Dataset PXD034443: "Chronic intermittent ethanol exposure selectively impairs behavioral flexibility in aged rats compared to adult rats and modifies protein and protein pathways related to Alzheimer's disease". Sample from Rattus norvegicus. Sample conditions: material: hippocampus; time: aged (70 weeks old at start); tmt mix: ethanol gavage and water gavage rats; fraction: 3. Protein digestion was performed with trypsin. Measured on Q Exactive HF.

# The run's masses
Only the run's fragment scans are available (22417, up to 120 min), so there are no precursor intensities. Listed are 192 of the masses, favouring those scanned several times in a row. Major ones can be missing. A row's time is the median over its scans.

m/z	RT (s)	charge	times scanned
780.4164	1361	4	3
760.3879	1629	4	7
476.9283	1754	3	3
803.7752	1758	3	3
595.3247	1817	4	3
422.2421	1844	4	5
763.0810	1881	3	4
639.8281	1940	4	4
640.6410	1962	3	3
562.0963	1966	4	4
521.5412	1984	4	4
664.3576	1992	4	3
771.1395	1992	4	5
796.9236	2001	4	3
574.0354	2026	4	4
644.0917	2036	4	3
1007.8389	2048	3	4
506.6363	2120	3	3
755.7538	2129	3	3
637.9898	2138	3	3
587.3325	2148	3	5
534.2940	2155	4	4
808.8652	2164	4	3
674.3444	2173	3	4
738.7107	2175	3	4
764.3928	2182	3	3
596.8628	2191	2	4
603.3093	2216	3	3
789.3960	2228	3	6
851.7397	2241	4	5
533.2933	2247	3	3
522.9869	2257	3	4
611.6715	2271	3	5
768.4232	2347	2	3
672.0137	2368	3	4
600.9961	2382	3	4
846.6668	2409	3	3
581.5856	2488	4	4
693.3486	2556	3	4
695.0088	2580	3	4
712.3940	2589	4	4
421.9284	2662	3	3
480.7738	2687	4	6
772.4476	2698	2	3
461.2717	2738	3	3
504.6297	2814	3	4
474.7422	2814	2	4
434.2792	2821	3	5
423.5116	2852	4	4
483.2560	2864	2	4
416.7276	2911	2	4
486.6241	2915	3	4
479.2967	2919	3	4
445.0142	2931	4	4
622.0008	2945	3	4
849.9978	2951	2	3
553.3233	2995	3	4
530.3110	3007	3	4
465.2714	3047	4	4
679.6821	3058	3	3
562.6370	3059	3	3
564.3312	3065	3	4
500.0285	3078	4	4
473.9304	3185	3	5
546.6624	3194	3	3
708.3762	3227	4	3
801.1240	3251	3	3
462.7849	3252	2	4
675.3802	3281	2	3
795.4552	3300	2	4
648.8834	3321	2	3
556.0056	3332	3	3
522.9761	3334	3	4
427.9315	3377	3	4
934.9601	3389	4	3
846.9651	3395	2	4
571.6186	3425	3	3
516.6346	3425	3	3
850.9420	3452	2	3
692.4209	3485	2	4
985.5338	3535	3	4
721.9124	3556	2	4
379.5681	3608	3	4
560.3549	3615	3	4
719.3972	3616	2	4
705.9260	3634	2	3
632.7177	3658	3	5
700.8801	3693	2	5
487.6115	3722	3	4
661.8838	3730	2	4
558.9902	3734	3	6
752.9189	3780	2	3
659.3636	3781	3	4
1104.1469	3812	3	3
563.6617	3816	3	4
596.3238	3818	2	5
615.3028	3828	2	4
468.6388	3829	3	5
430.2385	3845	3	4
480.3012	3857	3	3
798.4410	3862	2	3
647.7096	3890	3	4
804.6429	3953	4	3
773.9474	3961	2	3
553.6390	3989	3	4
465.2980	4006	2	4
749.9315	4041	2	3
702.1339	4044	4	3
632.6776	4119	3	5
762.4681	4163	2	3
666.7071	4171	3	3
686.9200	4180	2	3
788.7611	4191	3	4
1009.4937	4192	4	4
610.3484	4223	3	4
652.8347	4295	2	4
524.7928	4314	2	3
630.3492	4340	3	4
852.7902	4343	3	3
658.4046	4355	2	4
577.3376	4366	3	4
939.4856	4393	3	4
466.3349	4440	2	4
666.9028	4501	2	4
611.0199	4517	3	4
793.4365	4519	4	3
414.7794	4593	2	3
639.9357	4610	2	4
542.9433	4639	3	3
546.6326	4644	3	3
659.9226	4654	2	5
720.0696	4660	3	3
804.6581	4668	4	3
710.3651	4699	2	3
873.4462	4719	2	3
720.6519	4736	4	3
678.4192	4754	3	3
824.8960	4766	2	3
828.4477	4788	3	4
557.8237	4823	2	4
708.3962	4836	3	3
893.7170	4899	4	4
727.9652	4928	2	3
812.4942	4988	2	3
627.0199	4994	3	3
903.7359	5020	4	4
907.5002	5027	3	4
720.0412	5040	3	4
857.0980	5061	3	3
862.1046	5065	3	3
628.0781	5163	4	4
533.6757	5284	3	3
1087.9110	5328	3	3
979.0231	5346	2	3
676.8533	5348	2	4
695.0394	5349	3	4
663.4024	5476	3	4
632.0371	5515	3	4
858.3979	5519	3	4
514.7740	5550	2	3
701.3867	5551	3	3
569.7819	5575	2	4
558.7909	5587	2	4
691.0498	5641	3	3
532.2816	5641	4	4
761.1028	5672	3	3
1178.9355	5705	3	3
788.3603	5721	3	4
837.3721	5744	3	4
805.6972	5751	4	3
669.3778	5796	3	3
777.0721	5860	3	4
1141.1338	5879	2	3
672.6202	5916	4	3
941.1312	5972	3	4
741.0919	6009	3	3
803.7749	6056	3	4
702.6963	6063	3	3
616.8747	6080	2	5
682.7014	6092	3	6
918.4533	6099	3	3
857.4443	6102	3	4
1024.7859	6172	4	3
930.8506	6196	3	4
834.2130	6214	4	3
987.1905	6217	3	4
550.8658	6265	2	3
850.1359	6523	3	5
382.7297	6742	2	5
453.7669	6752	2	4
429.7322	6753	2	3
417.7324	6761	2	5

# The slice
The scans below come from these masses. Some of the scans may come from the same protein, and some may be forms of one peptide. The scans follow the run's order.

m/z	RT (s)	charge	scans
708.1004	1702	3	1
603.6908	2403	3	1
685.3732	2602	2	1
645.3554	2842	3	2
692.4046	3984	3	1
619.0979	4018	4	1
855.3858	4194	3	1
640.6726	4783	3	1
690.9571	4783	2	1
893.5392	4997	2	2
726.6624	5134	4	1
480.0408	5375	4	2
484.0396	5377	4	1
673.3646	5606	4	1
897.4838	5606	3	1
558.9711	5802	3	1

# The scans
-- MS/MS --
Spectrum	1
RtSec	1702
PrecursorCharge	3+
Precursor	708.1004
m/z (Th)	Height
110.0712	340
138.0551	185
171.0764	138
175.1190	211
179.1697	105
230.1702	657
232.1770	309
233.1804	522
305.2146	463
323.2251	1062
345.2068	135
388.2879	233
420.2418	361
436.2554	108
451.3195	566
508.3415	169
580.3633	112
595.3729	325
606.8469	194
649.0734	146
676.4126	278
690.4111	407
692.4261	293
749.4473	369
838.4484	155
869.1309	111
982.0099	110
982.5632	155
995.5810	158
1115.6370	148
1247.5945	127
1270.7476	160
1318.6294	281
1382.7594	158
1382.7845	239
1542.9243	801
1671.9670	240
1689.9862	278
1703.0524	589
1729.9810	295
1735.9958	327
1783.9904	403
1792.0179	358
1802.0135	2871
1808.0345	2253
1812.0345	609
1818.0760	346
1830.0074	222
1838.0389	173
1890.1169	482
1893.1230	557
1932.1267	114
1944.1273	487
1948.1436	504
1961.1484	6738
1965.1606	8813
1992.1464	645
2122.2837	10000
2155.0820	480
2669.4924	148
Interpreted peaks: 451.3195 y1 +K[TMTpro], 580.3633 y2 +E, 838.4484 y4 +EE, 1270.7476 y5 +K[TMTpro], 1703.0524 y6 +K[TMTpro], 420.2418 b1 +[TMTpro]-D, 1542.9243 b5, 1671.9670 b6 +E, 2122.2837 parent, 305.2146 intact tag
Matches:
#1 [TMTpro]-DK[TMTpro]K[TMTpro]EEEK[TMTpro] [0.70]
#2 [TMTpro]-DK[TMTpro]EEK[TMTpro]EK[TMTpro] [0.20]
Protein: 26S proteasome non-ATPase regulatory subunit 4 (Psmd4, A6K2U1), if the peptide is right

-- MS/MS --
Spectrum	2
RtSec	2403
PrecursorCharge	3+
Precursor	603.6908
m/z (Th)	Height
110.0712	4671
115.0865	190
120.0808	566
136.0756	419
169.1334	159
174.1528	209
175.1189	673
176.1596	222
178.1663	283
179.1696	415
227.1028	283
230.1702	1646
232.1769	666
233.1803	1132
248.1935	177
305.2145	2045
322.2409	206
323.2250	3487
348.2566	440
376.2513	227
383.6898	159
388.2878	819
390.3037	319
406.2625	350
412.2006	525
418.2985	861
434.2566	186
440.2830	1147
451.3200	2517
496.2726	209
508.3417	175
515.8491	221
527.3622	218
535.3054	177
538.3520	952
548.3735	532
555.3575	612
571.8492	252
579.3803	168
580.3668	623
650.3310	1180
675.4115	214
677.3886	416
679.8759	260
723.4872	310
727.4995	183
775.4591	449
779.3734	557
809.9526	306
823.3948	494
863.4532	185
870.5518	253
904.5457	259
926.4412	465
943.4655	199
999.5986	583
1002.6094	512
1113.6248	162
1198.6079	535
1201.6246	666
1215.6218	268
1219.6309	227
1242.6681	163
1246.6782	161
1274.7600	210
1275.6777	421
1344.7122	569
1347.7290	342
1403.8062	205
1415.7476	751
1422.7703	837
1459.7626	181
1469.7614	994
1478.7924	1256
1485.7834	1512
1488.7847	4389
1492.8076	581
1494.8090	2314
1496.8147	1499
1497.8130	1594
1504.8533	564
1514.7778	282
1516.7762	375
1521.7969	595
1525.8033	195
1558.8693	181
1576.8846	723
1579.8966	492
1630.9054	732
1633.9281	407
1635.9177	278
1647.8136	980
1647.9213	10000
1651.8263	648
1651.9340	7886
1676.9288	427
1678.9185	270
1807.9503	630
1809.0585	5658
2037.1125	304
Interpreted peaks: 451.3200 y1 +K[TMTpro], 515.8491 y3^2 +FK[TMTpro], 580.3668 y4^2 +E, 1274.7600 y5 +D, 1403.8062 y6 +E, 406.2625 b1 +[TMTpro]-T, 535.3054 b2 +E, 650.3310 b3 +D, 779.3734 b4 +E, 926.4412 b5 +F, 679.8759 b6^2 +K[TMTpro], 1809.0585 parent, 120.0808 imm(F), 305.2145 intact tag
Matches:
#1 [TMTpro]-TEDEFK[TMTpro]K[TMTpro] [0.90]
Protein: Protein disulfide-isomerase A3 (Pdia3, P11598)

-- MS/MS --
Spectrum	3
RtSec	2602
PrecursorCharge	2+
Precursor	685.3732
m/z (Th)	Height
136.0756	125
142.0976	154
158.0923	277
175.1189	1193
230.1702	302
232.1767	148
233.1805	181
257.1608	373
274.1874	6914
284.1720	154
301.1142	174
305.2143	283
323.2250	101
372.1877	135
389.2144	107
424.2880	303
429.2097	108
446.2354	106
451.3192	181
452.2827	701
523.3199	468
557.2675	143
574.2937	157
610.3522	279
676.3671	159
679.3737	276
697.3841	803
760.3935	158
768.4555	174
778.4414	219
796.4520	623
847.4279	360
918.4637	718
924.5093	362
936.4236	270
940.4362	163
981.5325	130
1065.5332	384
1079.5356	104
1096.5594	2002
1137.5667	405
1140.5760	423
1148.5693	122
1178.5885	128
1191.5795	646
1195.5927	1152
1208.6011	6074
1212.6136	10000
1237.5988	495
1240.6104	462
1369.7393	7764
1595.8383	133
Interpreted peaks: 175.1189 y1 +R, 274.1874 y2 +V, 389.2144 y3 +D, 446.2354 y4 +G, 574.2937 y5 +Q, 760.3935 y7 +SV, 847.4279 y8 +S, 918.4637 y9 +A, 452.2827 b1 +[TMTpro]-F, 523.3199 b2 +A, 610.3522 b3 +S, 697.3841 b4 +S, 796.4520 b5 +V, 924.5093 b6 +Q, 981.5325 b7 +G, 1096.5594 b8 +D, 158.0923 y1-NH3, 257.1608 y2-NH3, 372.1877 y3-NH3, 429.2097 y4-NH3, 557.2675 y5-NH3, 679.3737 b4-H2O, 778.4414 b5-H2O, 1079.5356 b8-NH3, 424.2880 a1, 768.4555 a5, 676.3671 parent-H2O^2, 1369.7393 parent, 301.1142 int. QGD, 305.2143 intact tag
Matches:
#1 [TMTpro]-FASSVQGDVR [0.99]
Protein: Ketimine reductase mu-crystallin (Crym, Q9QYU4)

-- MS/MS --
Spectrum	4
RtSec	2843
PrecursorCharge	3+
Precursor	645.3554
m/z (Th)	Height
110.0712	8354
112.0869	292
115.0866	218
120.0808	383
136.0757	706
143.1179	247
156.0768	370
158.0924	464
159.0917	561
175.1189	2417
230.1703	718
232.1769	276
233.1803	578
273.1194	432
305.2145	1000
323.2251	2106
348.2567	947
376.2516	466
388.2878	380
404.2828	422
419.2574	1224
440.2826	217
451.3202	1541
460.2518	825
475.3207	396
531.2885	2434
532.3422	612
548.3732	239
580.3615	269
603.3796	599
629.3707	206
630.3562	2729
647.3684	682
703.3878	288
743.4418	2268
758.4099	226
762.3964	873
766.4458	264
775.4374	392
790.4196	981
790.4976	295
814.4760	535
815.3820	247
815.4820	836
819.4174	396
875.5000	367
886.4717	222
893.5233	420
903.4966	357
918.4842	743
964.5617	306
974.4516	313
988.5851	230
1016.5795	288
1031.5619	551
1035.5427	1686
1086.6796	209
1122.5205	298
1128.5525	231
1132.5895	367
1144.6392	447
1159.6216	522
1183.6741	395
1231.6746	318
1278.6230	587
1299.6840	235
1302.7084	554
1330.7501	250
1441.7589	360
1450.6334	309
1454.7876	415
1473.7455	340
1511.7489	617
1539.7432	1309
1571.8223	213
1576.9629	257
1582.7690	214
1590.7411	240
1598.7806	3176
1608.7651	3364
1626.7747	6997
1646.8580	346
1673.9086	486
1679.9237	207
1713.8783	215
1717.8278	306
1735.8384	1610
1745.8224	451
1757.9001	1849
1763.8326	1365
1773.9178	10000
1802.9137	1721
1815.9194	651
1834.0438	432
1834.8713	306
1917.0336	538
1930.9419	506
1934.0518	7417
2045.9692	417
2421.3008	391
Interpreted peaks: 175.1189 y1 +R, 703.3878 y6, 790.4196 y7 +S, 918.4842 y8 +Q, 1031.5619 y9 +L, 1159.6216 y10 +Q, 1473.7455 y13 +GQE, 775.4374 b4, 903.4966 b5 +Q, 1016.5795 b6 +L, 1144.6392 b7 +Q, 1231.6746 b8 +S, 1302.7084 b9 +A, 1646.8580 b12 +WTG, 158.0924 y1-NH3, 629.3707 b3-NH3, 758.4099 b4-NH3, 886.4717 b5-NH3, 1571.8223 b11-H2O, 875.5000 a5, 988.5851 a6, 1934.0518 parent, 112.0869 imm(R-NH3), 159.0917 imm(W), 305.2145 intact tag
Matches:
#1 [TMTpro]-RGQEQLQSAWTGLR [0.90]
Protein: Spectrin, beta, non-erythrocytic 4 (Sptbn4, A0A0G2K677)
Looks chimeric with: [TMTpro]-NIDDGTSDRPYSHALVAGIDR (4+, m/z 644.83): 460.2518 y4, 531.2885 y5, 532.3422 b2, 630.3562 y6, 647.3684 b3, 743.4418 y7, 762.3964 b4, 814.4760 y8, 819.4174 b5, 1122.5205 b8, 1278.6230 b9, 1454.7876 y13, 1757.9001 y16

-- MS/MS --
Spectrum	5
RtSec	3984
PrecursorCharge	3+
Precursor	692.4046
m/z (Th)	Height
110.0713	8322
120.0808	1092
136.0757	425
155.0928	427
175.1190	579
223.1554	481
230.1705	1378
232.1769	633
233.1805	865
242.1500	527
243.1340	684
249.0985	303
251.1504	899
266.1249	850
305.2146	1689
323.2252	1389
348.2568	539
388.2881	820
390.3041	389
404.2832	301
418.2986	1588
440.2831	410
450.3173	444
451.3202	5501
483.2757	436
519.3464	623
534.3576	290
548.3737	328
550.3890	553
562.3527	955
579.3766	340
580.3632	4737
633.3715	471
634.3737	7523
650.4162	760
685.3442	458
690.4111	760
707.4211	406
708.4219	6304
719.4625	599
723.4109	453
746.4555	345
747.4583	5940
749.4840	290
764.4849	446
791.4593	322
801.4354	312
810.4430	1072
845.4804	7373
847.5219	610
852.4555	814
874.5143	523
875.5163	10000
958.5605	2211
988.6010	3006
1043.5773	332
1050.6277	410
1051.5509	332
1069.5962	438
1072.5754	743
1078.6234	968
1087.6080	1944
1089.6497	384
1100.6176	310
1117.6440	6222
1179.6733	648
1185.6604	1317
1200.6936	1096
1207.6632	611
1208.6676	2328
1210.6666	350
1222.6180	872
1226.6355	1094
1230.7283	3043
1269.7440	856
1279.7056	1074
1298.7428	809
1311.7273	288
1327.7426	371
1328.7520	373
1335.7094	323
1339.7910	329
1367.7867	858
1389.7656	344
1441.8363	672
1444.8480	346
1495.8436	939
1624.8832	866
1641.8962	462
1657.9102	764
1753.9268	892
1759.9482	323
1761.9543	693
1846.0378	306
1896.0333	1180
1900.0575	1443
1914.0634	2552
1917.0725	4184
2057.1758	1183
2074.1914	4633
Interpreted peaks: 451.3202 y1 +K[TMTpro], 580.3632 y2 +E, 708.4219 y3 +Q, 845.4804 y4 +H, 958.5605 y5 +L, 1087.6080 y6 +E, 1200.6936 y7 +I, 1328.7520 y8 +Q, 1441.8363 y9 +I, 1657.9102 y11 +TD, 418.2986 b1 +[TMTpro]-L, 519.3464 b2 +T, 634.3737 b3 +D, 747.4583 b4 +I, 875.5163 b5 +Q, 988.6010 b6 +I, 1117.6440 b7 +E, 1230.7283 b8 +L, 1367.7867 b9 +H, 1495.8436 b10 +Q, 1624.8832 b11 +E, 562.3527 y2-H2O, 690.4111 y3-H2O, 1069.5962 y6-H2O, 1311.7273 y8-NH3, 1100.6176 b7-NH3, 390.3041 a1, 719.4625 a4, 847.5219 a5, 1089.6497 a7, 1339.7910 a9, 223.1554 int. LH-CO, 242.1500 int. IQ, 243.1340 int. IE, 251.1504 int. LH, 266.1249 int. HQ, 110.0713 imm(H), 305.2146 intact tag
Matches:
#1 [TMTpro]-LTDIQIELHQEK[TMTpro] [0.99]
Protein: Janus kinase and microtubule interacting protein 2 (Jakmip2, A0A0G2JT21)

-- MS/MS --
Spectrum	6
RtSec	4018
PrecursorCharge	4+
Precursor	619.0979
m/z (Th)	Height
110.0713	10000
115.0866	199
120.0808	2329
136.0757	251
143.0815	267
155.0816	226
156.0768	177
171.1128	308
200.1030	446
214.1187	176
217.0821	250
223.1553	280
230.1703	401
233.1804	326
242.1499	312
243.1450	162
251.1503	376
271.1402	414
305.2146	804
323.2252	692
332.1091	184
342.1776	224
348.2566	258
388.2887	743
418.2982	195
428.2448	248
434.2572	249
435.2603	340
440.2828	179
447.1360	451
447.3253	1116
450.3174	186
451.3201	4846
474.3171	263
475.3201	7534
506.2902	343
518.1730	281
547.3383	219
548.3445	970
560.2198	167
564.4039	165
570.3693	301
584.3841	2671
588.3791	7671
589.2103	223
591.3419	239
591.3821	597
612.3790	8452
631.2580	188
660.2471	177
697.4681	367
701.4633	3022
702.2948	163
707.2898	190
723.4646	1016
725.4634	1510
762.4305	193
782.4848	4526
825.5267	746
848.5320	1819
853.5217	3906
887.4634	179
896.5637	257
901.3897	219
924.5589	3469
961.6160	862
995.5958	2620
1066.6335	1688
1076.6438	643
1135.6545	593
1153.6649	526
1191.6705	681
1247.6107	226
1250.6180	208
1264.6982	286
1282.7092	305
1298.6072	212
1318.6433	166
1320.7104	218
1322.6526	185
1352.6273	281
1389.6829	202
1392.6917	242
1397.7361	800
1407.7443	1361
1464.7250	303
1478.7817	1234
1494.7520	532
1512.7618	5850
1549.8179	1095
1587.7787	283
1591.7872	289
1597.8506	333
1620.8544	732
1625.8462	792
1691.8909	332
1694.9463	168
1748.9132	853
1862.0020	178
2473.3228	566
Interpreted peaks: 451.3201 y1 +K[TMTpro], 588.3791 y2 +H, 701.4633 y3 +L, 848.5320 y4 +F, 961.6160 y5 +L, 1076.6438 y6 +D, 1191.6705 y7 +D, 1320.7104 y8 +E, 1407.7443 y9 +S, 1478.7817 y10 +A, 1549.8179 y11 +A, 1620.8544 y12 +A, 1691.8909 y13 +A, 1748.9132 y14 +G, 1862.0020 y15 +L, 475.3201 b2 +[TMTpro]-GL, 612.3790 b3 +H, 725.4634 b4 +L, 782.4848 b5 +G, 853.5217 b6 +A, 924.5589 b7 +A, 995.5958 b8 +A, 1066.6335 b9 +A, 1153.6649 b10 +S, 1282.7092 b11 +E, 1397.7361 b12 +D, 1512.7618 b13 +D, 1625.8462 b14 +L, 570.3693 y2-H2O, 1135.6545 b10-H2O, 1264.6982 b11-H2O, 1494.7520 b13-H2O, 447.3253 a2, 584.3841 a3, 697.4681 a4, 825.5267 a6, 896.5637 a7, 1597.8506 a14, 115.0866 int. AA-CO, 143.0815 int. AA, 171.1128 int. LG, 200.1030 int. GAA, 214.1187 int. AAA, 217.0821 int. SE, 223.1553 int. LH-CO, 242.1499 int. LGA, 251.1503 int. LH, 271.1402 int. GAAA, 332.1091 int. SED, 447.1360 int. SEDD, 110.0713 imm(H), 120.0808 imm(F), 305.2146 intact tag
Matches:
#1 [TMTpro]-GLHLGAAAASEDDLFLHK[TMTpro] [0.99]
Protein: Class E basic helix-loop-helix protein 22 (Bhlhe22, D4A287)

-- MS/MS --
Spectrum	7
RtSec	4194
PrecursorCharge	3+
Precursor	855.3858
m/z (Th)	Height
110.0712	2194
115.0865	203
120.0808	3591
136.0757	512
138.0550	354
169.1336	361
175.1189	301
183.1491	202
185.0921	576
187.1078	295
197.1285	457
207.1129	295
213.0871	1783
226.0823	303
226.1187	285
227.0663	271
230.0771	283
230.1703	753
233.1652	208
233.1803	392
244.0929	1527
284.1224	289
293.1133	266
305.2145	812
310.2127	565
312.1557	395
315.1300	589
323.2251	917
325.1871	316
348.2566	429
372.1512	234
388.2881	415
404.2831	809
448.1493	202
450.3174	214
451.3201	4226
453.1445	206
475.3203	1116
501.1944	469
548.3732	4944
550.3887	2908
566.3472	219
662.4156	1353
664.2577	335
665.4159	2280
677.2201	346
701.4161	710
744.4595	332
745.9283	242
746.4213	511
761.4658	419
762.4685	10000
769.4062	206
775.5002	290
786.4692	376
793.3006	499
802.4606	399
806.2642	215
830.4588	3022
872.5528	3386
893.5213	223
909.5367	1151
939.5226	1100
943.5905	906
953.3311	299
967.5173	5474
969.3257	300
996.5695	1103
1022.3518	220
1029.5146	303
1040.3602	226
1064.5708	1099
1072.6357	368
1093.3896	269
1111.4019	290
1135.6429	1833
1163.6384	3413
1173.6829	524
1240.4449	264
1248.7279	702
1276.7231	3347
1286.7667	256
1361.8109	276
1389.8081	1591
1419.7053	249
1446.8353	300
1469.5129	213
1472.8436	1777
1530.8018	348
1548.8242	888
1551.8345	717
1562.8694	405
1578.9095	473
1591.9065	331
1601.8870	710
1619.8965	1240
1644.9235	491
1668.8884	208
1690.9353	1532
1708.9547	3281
Interpreted peaks: 451.3201 y1 +K[TMTpro], 550.3887 y2 +V, 665.4159 y3 +D, 762.4685 y4 +P, 909.5367 y5 +F, 996.5695 y6 +S, 244.0929 b2 +DQ, 315.1300 b3 +A, 372.1512 b4 +G, 501.1944 b5 +E, 664.2577 b6 +Y, 793.3006 b7 +E, 953.3311 b8 +C[Carbamidomethyl], 1040.3602 b9 +S, 1111.4019 b10 +A, 1240.4449 b11 +E, 1469.5129 b13 +ND, 744.4595 y4-H2O, 226.0823 b2-H2O, 227.0663 b2-NH3, 1022.3518 b9-H2O, 1093.3896 b10-H2O, 312.1557 int. PDV, 448.1493 int. EC[Carbamidomethyl]SA, 453.1445 int. YEC[Carbamidomethyl], 120.0808 imm(F), 136.0757 imm(Y), 305.2145 intact tag
Matches:
#1 DQAGEYEC[Carbamidomethyl]SAENDVSFPDVK[TMTpro] [0.99]
Protein: Neuronal growth regulator 1 (Negr1, Q9Z0J8)

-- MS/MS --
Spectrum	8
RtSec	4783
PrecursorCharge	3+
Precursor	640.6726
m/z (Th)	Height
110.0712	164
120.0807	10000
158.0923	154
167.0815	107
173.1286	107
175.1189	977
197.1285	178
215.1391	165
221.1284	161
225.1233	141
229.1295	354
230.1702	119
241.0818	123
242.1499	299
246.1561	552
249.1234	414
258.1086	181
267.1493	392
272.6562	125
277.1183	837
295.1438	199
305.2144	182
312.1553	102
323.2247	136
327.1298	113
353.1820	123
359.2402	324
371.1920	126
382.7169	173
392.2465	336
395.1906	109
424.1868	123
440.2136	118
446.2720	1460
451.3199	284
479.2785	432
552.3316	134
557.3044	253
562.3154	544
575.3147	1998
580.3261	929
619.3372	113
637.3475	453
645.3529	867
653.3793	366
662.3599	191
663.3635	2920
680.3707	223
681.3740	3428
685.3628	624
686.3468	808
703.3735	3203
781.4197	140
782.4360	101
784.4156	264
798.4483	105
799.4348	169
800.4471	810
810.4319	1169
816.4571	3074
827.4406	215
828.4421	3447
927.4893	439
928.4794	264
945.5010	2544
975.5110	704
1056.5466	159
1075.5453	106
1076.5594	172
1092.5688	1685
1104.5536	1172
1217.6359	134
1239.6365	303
Interpreted peaks: 175.1189 y1 +R, 246.1561 y2 +A, 359.2402 y3 +I, 446.2720 y4 +S, 575.3147 y5 +E, 703.3735 y6 +Q, 816.4571 y7 +L, 945.5010 y8 +E, 1092.5688 y9 +F, 1239.6365 y10 +F, 392.2465 b1 +[TMTpro]-S, 479.2785 b2 +S, 580.3261 b3 +T, 681.3740 b4 +T, 828.4421 b5 +F, 975.5110 b6 +F, 1104.5536 b7 +E, 1217.6359 b8 +L, 158.0923 y1-NH3, 229.1295 y2-NH3, 557.3044 y5-H2O, 685.3628 y6-H2O, 686.3468 y6-NH3, 798.4483 y7-H2O, 799.4348 y7-NH3, 927.4893 y8-H2O, 928.4794 y8-NH3, 1075.5453 y9-NH3, 562.3154 b3-H2O, 663.3635 b4-H2O, 810.4319 b5-H2O, 552.3316 a3, 653.3793 a4, 800.4471 a5, 1076.5594 a7, 221.1284 int. TF-CO, 242.1499 int. LQ, 249.1234 int. TF, 258.1086 int. QE, 267.1493 int. FF-CO, 277.1183 int. FE, 295.1438 int. FF, 353.1820 int. ELQ-H2O, 371.1920 int. ELQ, 424.1868 int. FFE, 120.0807 imm(F), 305.2144 intact tag
Matches:
#1 [TMTpro]-SSTTFFELQESIAR [0.99]
Protein: Deubiquitinating protein VCPIP1 (Vcpip1, Q8CF97)

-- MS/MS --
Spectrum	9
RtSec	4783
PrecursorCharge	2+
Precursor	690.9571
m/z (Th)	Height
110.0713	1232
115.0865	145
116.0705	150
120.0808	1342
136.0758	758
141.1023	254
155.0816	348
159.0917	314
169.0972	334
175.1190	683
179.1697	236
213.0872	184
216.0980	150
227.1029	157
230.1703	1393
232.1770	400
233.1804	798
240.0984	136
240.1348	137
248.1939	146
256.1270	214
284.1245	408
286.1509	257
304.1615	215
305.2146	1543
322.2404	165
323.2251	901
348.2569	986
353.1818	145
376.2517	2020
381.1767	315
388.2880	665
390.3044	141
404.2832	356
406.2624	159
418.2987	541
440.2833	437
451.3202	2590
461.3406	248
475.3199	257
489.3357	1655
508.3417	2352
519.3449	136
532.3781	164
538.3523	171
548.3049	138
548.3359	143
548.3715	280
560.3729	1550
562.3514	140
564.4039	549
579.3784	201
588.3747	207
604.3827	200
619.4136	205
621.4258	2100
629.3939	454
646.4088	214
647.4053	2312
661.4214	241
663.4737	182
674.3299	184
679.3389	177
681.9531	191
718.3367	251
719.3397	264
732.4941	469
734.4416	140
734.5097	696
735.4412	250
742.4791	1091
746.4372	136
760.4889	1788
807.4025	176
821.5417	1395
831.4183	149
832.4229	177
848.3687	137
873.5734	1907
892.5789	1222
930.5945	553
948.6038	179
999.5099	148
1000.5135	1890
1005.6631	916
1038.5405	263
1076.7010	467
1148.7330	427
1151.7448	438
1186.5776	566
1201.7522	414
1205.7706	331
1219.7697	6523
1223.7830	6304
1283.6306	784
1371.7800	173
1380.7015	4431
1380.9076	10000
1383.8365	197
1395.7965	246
Interpreted peaks: 451.3202 y1 +K[TMTpro], 508.3417 y2 +G, 621.4258 y3 +L, 734.5097 y4 +I, 821.5417 y5 +S, 892.5789 y6 +A, 1005.6631 y7 +L, 376.2517 b1 +[TMTpro]-A, 489.3357 b2 +L, 560.3729 b3 +A, 647.4053 b4 +S, 760.4889 b5 +I, 873.5734 b6 +L, 930.5945 b7 +G, 629.3939 b4-H2O, 742.4791 b5-H2O, 348.2569 a1, 461.3406 a2, 532.3781 a3, 619.4136 a4, 732.4941 a5, 681.9531 parent-H2O^2, 1380.9076 parent, 305.2146 intact tag
Matches:
#1 [TMTpro]-ALASILGK[TMTpro] [0.99]
Protein: SHC-transforming protein 2 (Shc2, O70142)

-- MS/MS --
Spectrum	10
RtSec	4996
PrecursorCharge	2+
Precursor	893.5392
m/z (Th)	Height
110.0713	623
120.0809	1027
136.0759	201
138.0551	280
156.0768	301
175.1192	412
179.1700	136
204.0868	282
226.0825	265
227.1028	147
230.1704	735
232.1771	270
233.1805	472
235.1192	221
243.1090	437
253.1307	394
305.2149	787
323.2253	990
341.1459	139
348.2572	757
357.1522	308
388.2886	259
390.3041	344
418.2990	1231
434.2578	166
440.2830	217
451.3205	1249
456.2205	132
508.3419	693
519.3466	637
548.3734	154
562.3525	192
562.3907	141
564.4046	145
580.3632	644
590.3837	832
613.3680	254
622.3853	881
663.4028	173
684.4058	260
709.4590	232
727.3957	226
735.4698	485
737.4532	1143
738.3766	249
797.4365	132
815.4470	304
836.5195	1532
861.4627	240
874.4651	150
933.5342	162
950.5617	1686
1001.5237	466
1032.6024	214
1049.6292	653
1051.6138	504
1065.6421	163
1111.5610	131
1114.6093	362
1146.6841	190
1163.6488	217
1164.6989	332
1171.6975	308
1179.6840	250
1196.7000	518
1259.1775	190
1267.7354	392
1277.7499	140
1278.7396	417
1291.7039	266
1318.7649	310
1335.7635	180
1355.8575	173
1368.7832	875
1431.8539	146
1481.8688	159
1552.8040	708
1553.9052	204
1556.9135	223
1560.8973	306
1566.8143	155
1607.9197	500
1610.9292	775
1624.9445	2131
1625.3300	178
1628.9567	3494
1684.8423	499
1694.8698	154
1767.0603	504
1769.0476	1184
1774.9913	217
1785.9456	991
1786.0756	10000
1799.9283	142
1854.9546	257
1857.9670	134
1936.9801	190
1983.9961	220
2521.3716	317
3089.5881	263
Interpreted peaks: 451.3205 y1 +K[TMTpro], 508.3419 y2 +G, 622.3853 y3 +N, 735.4698 y4 +L, 1049.6292 y7 +VNT, 1196.7000 y8 +F, 1267.7354 y9 +A, 1368.7832 y10 +T, 418.2990 b1 +[TMTpro]-L, 519.3466 b2 +T, 590.3837 b3 +A, 737.4532 b4 +F, 836.5195 b5 +V, 950.5617 b6 +N, 1051.6138 b7 +T, 1164.6989 b8 +L, 1278.7396 b9 +N, 1335.7635 b10 +G, 1032.6024 y7-NH3, 933.5342 b6-NH3, 1146.6841 b8-H2O, 390.3041 a1, 562.3907 a3, 709.4590 a4, 1786.0756 parent, 120.0809 imm(F), 305.2149 intact tag
Matches:
#1 [TMTpro]-LTAFVNTLNGK[TMTpro] [0.99]
Protein: 26S proteasome non-ATPase regulatory subunit 4 (Psmd4, A6K2U1)

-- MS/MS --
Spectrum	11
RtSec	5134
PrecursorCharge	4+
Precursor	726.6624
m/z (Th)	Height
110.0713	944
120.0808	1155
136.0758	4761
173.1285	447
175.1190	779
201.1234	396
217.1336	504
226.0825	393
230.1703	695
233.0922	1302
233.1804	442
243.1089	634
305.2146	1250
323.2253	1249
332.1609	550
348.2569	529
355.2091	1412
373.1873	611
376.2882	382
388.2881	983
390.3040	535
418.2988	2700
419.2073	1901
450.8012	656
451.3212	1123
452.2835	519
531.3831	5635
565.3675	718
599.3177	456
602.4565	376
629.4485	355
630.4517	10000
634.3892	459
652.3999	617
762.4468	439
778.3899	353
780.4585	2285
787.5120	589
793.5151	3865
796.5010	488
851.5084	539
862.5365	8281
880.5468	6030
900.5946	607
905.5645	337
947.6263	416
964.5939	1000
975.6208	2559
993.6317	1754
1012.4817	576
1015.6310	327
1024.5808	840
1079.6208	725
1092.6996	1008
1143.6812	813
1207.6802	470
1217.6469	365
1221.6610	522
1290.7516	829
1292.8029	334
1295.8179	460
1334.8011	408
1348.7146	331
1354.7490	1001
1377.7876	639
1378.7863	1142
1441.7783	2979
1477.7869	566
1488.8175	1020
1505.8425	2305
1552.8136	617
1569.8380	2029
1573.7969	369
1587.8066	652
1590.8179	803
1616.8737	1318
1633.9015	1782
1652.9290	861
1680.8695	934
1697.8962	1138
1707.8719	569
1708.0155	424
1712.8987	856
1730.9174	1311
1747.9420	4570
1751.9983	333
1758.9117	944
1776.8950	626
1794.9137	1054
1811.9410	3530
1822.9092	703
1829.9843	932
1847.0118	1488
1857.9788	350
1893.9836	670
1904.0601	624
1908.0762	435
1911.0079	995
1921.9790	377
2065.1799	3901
Interpreted peaks: 175.1190 y1 +R, 419.2073 y3 +PM[Oxidation], 851.5084 y4 +K[TMTpro], 964.5939 y5 +I, 1079.6208 y6 +D, 1207.6802 y7 +Q, 1354.7490 y8 +F, 1441.7783 y9 +S, 1569.8380 y10 +Q, 1697.8962 y11 +Q, 1811.9410 y12 +N, 1911.0079 y13 +V, 418.2988 b1 +[TMTpro]-I, 531.3831 b2 +L, 630.4517 b3 +V, 793.5151 b4 +Y, 880.5468 b5 +S, 993.6317 b6 +L, 1092.6996 b7 +V, 1334.8011 b9 +NQ, 355.2091 y3-CH4SO, 787.5120 y4-CH4SO, 900.5946 y5-CH4SO, 1143.6812 y7-CH4SO, 1290.7516 y8-CH4SO, 1377.7876 y9-CH4SO, 1505.8425 y10-CH4SO, 1552.8136 y10-NH3, 1633.9015 y11-CH4SO, 1680.8695 y11-NH3, 1747.9420 y12-CH4SO, 1794.9137 y12-NH3, 1847.0118 y13-CH4SO, 1893.9836 y13-NH3, 862.5365 b5-H2O, 975.6208 b6-H2O, 390.3040 a1, 602.4565 a3, 173.1285 int. SL-CO, 201.1234 int. SL, 243.1089 int. NQ, 120.0808 imm(F), 136.0758 imm(Y), 305.2146 intact tag
Matches:
#1 [TMTpro]-ILVYSLVNQQSFQDIK[TMTpro]PM[Oxidation]R [0.95]
Protein: Ras-related protein Rap-2b (Rap2b, P61227)

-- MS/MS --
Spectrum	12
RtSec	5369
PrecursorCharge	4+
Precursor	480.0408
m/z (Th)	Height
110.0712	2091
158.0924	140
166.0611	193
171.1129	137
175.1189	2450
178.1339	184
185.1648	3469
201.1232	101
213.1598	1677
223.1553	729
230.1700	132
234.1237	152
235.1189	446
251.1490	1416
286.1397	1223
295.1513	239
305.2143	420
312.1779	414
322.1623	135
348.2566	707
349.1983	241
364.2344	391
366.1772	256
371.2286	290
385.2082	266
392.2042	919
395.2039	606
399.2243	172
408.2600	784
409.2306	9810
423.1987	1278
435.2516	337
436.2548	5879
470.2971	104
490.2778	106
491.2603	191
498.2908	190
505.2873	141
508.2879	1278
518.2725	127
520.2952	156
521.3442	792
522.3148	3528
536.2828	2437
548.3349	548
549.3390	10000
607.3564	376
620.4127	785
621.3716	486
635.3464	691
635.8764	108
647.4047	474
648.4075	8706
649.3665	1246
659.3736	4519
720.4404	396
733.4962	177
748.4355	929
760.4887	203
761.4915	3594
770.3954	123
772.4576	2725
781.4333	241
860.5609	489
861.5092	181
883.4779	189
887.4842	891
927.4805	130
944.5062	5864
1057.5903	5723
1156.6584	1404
Interpreted peaks: 175.1189 y1 +R, 312.1779 y2 +H, 409.2306 y3 +P, 522.3148 y4 +I, 659.3736 y5 +H, 772.4576 y6 +L, 887.4842 y7 +D, 944.5062 y8 +G, 1057.5903 y9 +L, 1156.6584 y10 +V, 371.2286 y13^4 +LVL, 436.2548 b1 +[TMTpro]-M, 549.3390 b2 +L, 648.4075 b3 +V, 761.4915 b4 +L, 860.5609 b5 +V, 158.0924 y1-NH3, 295.1513 y2-NH3, 392.2042 y3-NH3, 505.2873 y4-NH3, 927.4805 y8-NH3, 520.2952 y9-H2O^2, 408.2600 a1, 521.3442 a2, 620.4127 a3, 733.4962 a4, 171.1129 int. LG, 185.1648 int. LV-CO, 213.1598 int. LV, 223.1553 int. LH-CO, 235.1189 int. PH, 251.1490 int. LH, 286.1397 int. LGD, 364.2344 int. LHI, 366.1772 int. DLH, 385.2082 int. VLGD, 399.2243 int. LGDL, 423.1987 int. GDLH, 110.0712 imm(H), 305.2143 intact tag
Matches:
#1 [TMTpro]-MLVLVLGDLHIPHR [0.99]
Protein: Vacuolar protein sorting-associated protein 29 (Vps29, B2RZ78)

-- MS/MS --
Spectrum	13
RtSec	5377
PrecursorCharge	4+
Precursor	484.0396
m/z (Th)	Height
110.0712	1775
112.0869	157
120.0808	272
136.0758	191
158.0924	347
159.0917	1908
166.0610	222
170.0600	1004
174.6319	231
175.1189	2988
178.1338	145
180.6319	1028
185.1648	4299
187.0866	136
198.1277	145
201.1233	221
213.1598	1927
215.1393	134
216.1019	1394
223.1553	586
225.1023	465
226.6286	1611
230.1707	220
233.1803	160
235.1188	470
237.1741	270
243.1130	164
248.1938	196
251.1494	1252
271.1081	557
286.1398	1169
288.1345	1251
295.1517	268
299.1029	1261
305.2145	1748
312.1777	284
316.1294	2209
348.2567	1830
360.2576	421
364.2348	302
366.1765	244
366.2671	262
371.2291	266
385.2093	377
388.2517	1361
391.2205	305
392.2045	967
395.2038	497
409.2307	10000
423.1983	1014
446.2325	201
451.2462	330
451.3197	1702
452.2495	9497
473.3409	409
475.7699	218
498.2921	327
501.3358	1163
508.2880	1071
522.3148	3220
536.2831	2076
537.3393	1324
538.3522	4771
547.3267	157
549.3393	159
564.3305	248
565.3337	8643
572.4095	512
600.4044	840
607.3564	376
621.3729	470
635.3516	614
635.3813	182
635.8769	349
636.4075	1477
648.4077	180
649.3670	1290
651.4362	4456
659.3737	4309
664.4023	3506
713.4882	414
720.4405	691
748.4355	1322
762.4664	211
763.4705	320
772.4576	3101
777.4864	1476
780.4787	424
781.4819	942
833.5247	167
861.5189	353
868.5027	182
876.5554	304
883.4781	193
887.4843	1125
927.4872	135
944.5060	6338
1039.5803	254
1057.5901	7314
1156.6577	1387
Compared with scan 12, the neutral mass is about 16.00 Da heavier. Recurring here: that scan's y4, y5, y6, y7, y8, y9, y10 and y13^4. Shifted by that mass: that scan's b1 to 452.2495, b2 to 565.3337, b3 to 664.4023, b4 to 777.4864, b5 to 876.5554.
Interpreted peaks: 175.1189 y1 +R, 312.1777 y2 +H, 409.2307 y3 +P, 522.3148 y4 +I, 659.3737 y5 +H, 772.4576 y6 +L, 887.4843 y7 +D, 944.5060 y8 +G, 1057.5901 y9 +L, 1156.6577 y10 +V, 635.3813 y11^2 +L, 371.2291 y13^4 +LV, 452.2495 b1 +[TMTpro]-M[Oxidation], 565.3337 b2 +L, 664.4023 b3 +V, 777.4864 b4 +L, 876.5554 b5 +V, 158.0924 y1-NH3, 295.1517 y2-NH3, 391.2205 y3-H2O, 392.2045 y3-NH3, 927.4872 y8-NH3, 1039.5803 y9-H2O, 501.3358 b2-CH4SO, 547.3267 b2-H2O, 600.4044 b3-CH4SO, 713.4882 b4-CH4SO, 537.3393 a2, 636.4075 a3, 185.1648 int. LV-CO, 213.1598 int. LV, 223.1553 int. LH-CO, 235.1188 int. PH, 251.1494 int. LH, 286.1398 int. LGD, 364.2348 int. LHI, 366.1765 int. DLH, 385.2093 int. VLGD, 423.1983 int. GDLH, 110.0712 imm(H), 112.0869 imm(R-NH3), 305.2145 intact tag
Matches:
#1 [TMTpro]-M[Oxidation]LVLVLGDLHIPHR [0.99]
Protein: Vacuolar protein sorting-associated protein 29 (Vps29, B2RZ78)

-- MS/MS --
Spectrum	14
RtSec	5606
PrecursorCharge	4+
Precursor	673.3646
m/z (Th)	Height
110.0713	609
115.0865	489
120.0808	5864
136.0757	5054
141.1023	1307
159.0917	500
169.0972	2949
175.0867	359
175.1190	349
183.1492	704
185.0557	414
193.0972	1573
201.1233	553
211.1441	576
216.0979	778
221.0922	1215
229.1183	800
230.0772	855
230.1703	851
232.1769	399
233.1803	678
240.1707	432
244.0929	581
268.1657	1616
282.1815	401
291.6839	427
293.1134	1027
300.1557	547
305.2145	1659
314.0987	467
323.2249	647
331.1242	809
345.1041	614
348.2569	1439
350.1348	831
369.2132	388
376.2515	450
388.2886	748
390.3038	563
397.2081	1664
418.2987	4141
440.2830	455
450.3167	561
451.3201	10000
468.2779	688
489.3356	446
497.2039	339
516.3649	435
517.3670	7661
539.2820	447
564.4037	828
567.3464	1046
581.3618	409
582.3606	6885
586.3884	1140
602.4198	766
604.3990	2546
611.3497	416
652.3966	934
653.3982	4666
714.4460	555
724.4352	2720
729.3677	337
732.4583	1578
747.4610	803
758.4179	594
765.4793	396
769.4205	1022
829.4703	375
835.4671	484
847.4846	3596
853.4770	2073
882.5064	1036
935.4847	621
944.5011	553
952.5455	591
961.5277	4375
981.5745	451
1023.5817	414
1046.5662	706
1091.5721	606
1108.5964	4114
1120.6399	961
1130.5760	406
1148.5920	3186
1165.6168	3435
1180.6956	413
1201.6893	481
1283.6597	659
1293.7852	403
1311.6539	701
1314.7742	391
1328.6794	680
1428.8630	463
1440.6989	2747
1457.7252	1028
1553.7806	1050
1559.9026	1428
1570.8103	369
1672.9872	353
Interpreted peaks: 451.3201 y1 +K[TMTpro], 582.3606 y2 +M, 291.6839 y2^2, 653.3982 y3 +A, 724.4352 y4 +A, 853.4770 y5 +E, 952.5455 y6 +V, 1023.5817 y7 +A, 1120.6399 y8 +P, 418.2987 b1 +[TMTpro]-L, 517.3670 b2 +V, 604.3990 b3 +S, 732.4583 b4 +Q, 847.4846 b5 +D, 961.5277 b6 +N, 1108.5964 b7 +F, 1165.6168 b8 +G, 1328.6794 b9 +Y, 1457.7252 b10 +E, 1570.8103 b11 +L, 835.4671 y5-H2O, 586.3884 b3-H2O, 714.4460 b4-H2O, 829.4703 b5-H2O, 944.5011 b6-NH3, 1091.5721 b7-NH3, 1148.5920 b8-NH3, 1311.6539 b9-NH3, 1440.6989 b10-NH3, 1553.7806 b11-NH3, 390.3038 a1, 141.1023 int. PA-CO, 169.0972 int. PA, 183.1492 int. LP-CO, 193.0972 int. GY-CO, 201.1233 int. VE-CO, 211.1441 int. LP, 216.0979 int. SQ, 221.0922 int. GY, 229.1183 int. VE, 230.0772 int. DN, 244.0929 int. QD, 268.1657 int. PAV, 282.1815 int. LPA, 293.1134 int. YE, 300.1557 int. AVE, 331.1242 int. SQD, 350.1348 int. GYE, 397.2081 int. PAVE, 497.2039 int. FGYE, 539.2820 int. PAVEAA, 120.0808 imm(F), 136.0757 imm(Y), 305.2145 intact tag
Matches:
#1 [TMTpro]-LVSQDNFGYELPAVEAAMK[TMTpro] [0.99]
Protein: Spectrin, beta, non-erythrocytic 4 (Sptbn4, A0A0G2K677)

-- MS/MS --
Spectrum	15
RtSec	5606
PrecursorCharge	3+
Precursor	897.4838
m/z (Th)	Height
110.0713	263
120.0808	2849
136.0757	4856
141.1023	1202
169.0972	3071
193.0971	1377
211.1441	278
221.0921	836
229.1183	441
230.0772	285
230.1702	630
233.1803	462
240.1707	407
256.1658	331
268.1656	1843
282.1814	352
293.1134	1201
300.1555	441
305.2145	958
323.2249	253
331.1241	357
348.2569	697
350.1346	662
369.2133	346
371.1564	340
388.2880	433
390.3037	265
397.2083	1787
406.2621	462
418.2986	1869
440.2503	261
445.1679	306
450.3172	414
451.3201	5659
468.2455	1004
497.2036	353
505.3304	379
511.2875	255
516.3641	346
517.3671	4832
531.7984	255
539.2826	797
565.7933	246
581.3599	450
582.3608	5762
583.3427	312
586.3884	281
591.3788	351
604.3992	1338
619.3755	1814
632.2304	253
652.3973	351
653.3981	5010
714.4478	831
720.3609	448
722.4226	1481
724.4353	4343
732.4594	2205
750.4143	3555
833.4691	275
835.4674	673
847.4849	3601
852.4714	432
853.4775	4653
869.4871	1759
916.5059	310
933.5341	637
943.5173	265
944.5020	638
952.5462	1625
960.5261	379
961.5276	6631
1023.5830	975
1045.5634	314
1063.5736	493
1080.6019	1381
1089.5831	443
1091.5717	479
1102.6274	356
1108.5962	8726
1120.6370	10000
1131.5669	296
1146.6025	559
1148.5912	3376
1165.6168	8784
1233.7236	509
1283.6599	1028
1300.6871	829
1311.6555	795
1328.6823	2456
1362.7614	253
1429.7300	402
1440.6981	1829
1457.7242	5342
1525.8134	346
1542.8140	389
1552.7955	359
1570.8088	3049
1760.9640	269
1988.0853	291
Same neutral mass as scan 14, at another charge and at about the same time. The peaks in common include scan 14's y1, y2, y3, y4, y5, y6, y7 and y8.
Interpreted peaks: 451.3201 y1 +K[TMTpro], 582.3608 y2 +M, 653.3981 y3 +A, 724.4353 y4 +A, 853.4775 y5 +E, 952.5462 y6 +V, 1023.5830 y7 +A, 1120.6370 y8 +P, 1233.7236 y9 +L, 1362.7614 y10 +E, 1525.8134 y11 +Y, 418.2986 b1 +[TMTpro]-L, 517.3671 b2 +V, 604.3992 b3 +S, 732.4594 b4 +Q, 847.4849 b5 +D, 961.5276 b6 +N, 1108.5962 b7 +F, 1165.6168 b8 +G, 1328.6823 b9 +Y, 1457.7242 b10 +E, 1570.8088 b11 +L, 835.4674 y5-H2O, 1102.6274 y8-H2O, 586.3884 b3-H2O, 714.4478 b4-H2O, 943.5173 b6-H2O, 944.5020 b6-NH3, 1091.5717 b7-NH3, 1148.5912 b8-NH3, 1311.6555 b9-NH3, 1440.6981 b10-NH3, 1552.7955 b11-H2O, 390.3037 a1, 933.5341 a6, 1080.6019 a7, 1300.6871 a9, 1429.7300 a10, 1542.8140 a11, 141.1023 int. PA-CO, 169.0972 int. PA, 193.0971 int. GY-CO, 211.1441 int. LP, 221.0921 int. GY, 229.1183 int. VE, 230.0772 int. DN, 268.1656 int. PAV, 282.1814 int. LPA, 293.1134 int. YE, 300.1555 int. AVE, 331.1241 int. SQD, 350.1346 int. GYE, 397.2083 int. PAVE, 445.1679 int. SQDN, 468.2455 int. PAVEA, 497.2036 int. FGYE, 539.2826 int. PAVEAA, 120.0808 imm(F), 136.0757 imm(Y), 305.2145 intact tag
Matches:
#1 [TMTpro]-LVSQDNFGYELPAVEAAMK[TMTpro] [0.99]
Protein: Spectrin, beta, non-erythrocytic 4 (Sptbn4, A0A0G2K677)

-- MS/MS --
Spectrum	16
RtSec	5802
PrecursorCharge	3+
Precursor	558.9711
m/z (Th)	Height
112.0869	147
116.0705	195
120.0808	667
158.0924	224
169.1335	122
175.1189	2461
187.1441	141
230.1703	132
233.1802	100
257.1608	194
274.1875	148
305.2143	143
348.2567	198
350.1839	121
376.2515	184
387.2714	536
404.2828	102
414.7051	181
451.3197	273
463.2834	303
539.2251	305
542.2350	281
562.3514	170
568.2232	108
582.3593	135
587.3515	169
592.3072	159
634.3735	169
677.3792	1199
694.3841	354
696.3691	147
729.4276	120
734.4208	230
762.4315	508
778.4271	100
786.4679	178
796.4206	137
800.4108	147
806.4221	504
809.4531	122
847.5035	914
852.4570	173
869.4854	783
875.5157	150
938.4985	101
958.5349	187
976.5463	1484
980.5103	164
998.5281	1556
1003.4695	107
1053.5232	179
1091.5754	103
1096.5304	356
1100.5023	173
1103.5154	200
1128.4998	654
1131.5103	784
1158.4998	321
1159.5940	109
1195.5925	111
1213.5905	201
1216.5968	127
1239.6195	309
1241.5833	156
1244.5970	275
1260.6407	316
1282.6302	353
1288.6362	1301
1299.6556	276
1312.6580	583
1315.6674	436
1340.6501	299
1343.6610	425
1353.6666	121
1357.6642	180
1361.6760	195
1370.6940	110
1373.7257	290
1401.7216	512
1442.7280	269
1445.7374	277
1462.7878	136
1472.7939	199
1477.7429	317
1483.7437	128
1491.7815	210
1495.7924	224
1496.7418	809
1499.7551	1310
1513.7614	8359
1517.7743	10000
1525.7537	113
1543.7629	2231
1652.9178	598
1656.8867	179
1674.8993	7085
Interpreted peaks: 175.1189 y1 +R, 274.1875 y2 +V, 387.2714 y3 +I, 587.3515 y5 +AE, 734.4208 y6 +F, 847.5035 y7 +L, 998.5281 y8 +E[Cation:Na], 1299.6556 y11 +SVD, 376.2515 b1 +[TMTpro]-A, 463.2834 b2 +S, 562.3514 b3 +V, 677.3792 b4 +D, 1159.5940 b8, 1288.6362 b9 +E, 1401.7216 b10 +I, 158.0924 y1-NH3, 257.1608 y2-NH3, 980.5103 y8-H2O, 1096.5304 y9-NH3, 1195.5925 y10-NH3, 1282.6302 y11-NH3, 348.2567 a1, 1260.6407 a9, 1373.7257 a10, 1674.8993 parent, 112.0869 imm(R-NH3), 120.0808 imm(F), 305.2143 intact tag
Matches:
#1 [TMTpro]-ASVDELFAEIVR with a sodium ion in place of a proton (+21.982 Da); the site is not settled [0.90]
Protein: Ras-related protein Rap-2b (Rap2b, P61227)

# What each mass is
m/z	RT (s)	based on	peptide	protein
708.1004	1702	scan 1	[TMTpro]-DK[TMTpro]K[TMTpro]EEEK[TMTpro] (uncertain)	Psmd4, if the peptide is right
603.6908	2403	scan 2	[TMTpro]-TEDEFK[TMTpro]K[TMTpro]	Pdia3
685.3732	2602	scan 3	[TMTpro]-FASSVQGDVR	Crym
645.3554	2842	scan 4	[TMTpro]-RGQEQLQSAWTGLR	Sptbn4
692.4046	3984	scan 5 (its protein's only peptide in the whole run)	[TMTpro]-LTDIQIELHQEK[TMTpro]	Jakmip2 (rests on one peptide)
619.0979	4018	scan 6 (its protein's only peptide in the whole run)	[TMTpro]-GLHLGAAAASEDDLFLHK[TMTpro]	Bhlhe22 (rests on one peptide)
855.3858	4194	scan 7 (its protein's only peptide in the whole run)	DQAGEYEC[Carbamidomethyl]SAENDVSFPDVK[TMTpro]	Negr1 (rests on one peptide)
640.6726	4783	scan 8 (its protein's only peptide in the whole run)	[TMTpro]-SSTTFFELQESIAR	Vcpip1 (rests on one peptide)
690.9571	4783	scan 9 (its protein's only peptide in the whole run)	[TMTpro]-ALASILGK[TMTpro]	Shc2 (rests on one peptide)
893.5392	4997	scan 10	[TMTpro]-LTAFVNTLNGK[TMTpro]	Psmd4
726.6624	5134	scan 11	[TMTpro]-ILVYSLVNQQSFQDIK[TMTpro]PM[Oxidation]R	Rap2b
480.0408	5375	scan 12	[TMTpro]-MLVLVLGDLHIPHR	Vps29
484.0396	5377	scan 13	[TMTpro]-M[Oxidation]LVLVLGDLHIPHR	Vps29
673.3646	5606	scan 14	[TMTpro]-LVSQDNFGYELPAVEAAMK[TMTpro]	Sptbn4
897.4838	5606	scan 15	[TMTpro]-LVSQDNFGYELPAVEAAMK[TMTpro]	Sptbn4
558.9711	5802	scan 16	[TMTpro]-ASVDELFAEIVR plus a sodium ion in place of a proton (+21.982 Da), site not determined	Rap2b

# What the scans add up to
- Scans 4, 14 and 15: 2 peptides of Spectrin, beta, non-erythrocytic 4 (Sptbn4, A0A0G2K677). These scans cover residues 500-518 and 1638-1651 of its 2609 residues.
- Scans 11 and 16: 2 peptides of Ras-related protein Rap-2b (Rap2b, P61227). These scans cover residues 79-97 and 151-162 of its 183 residues.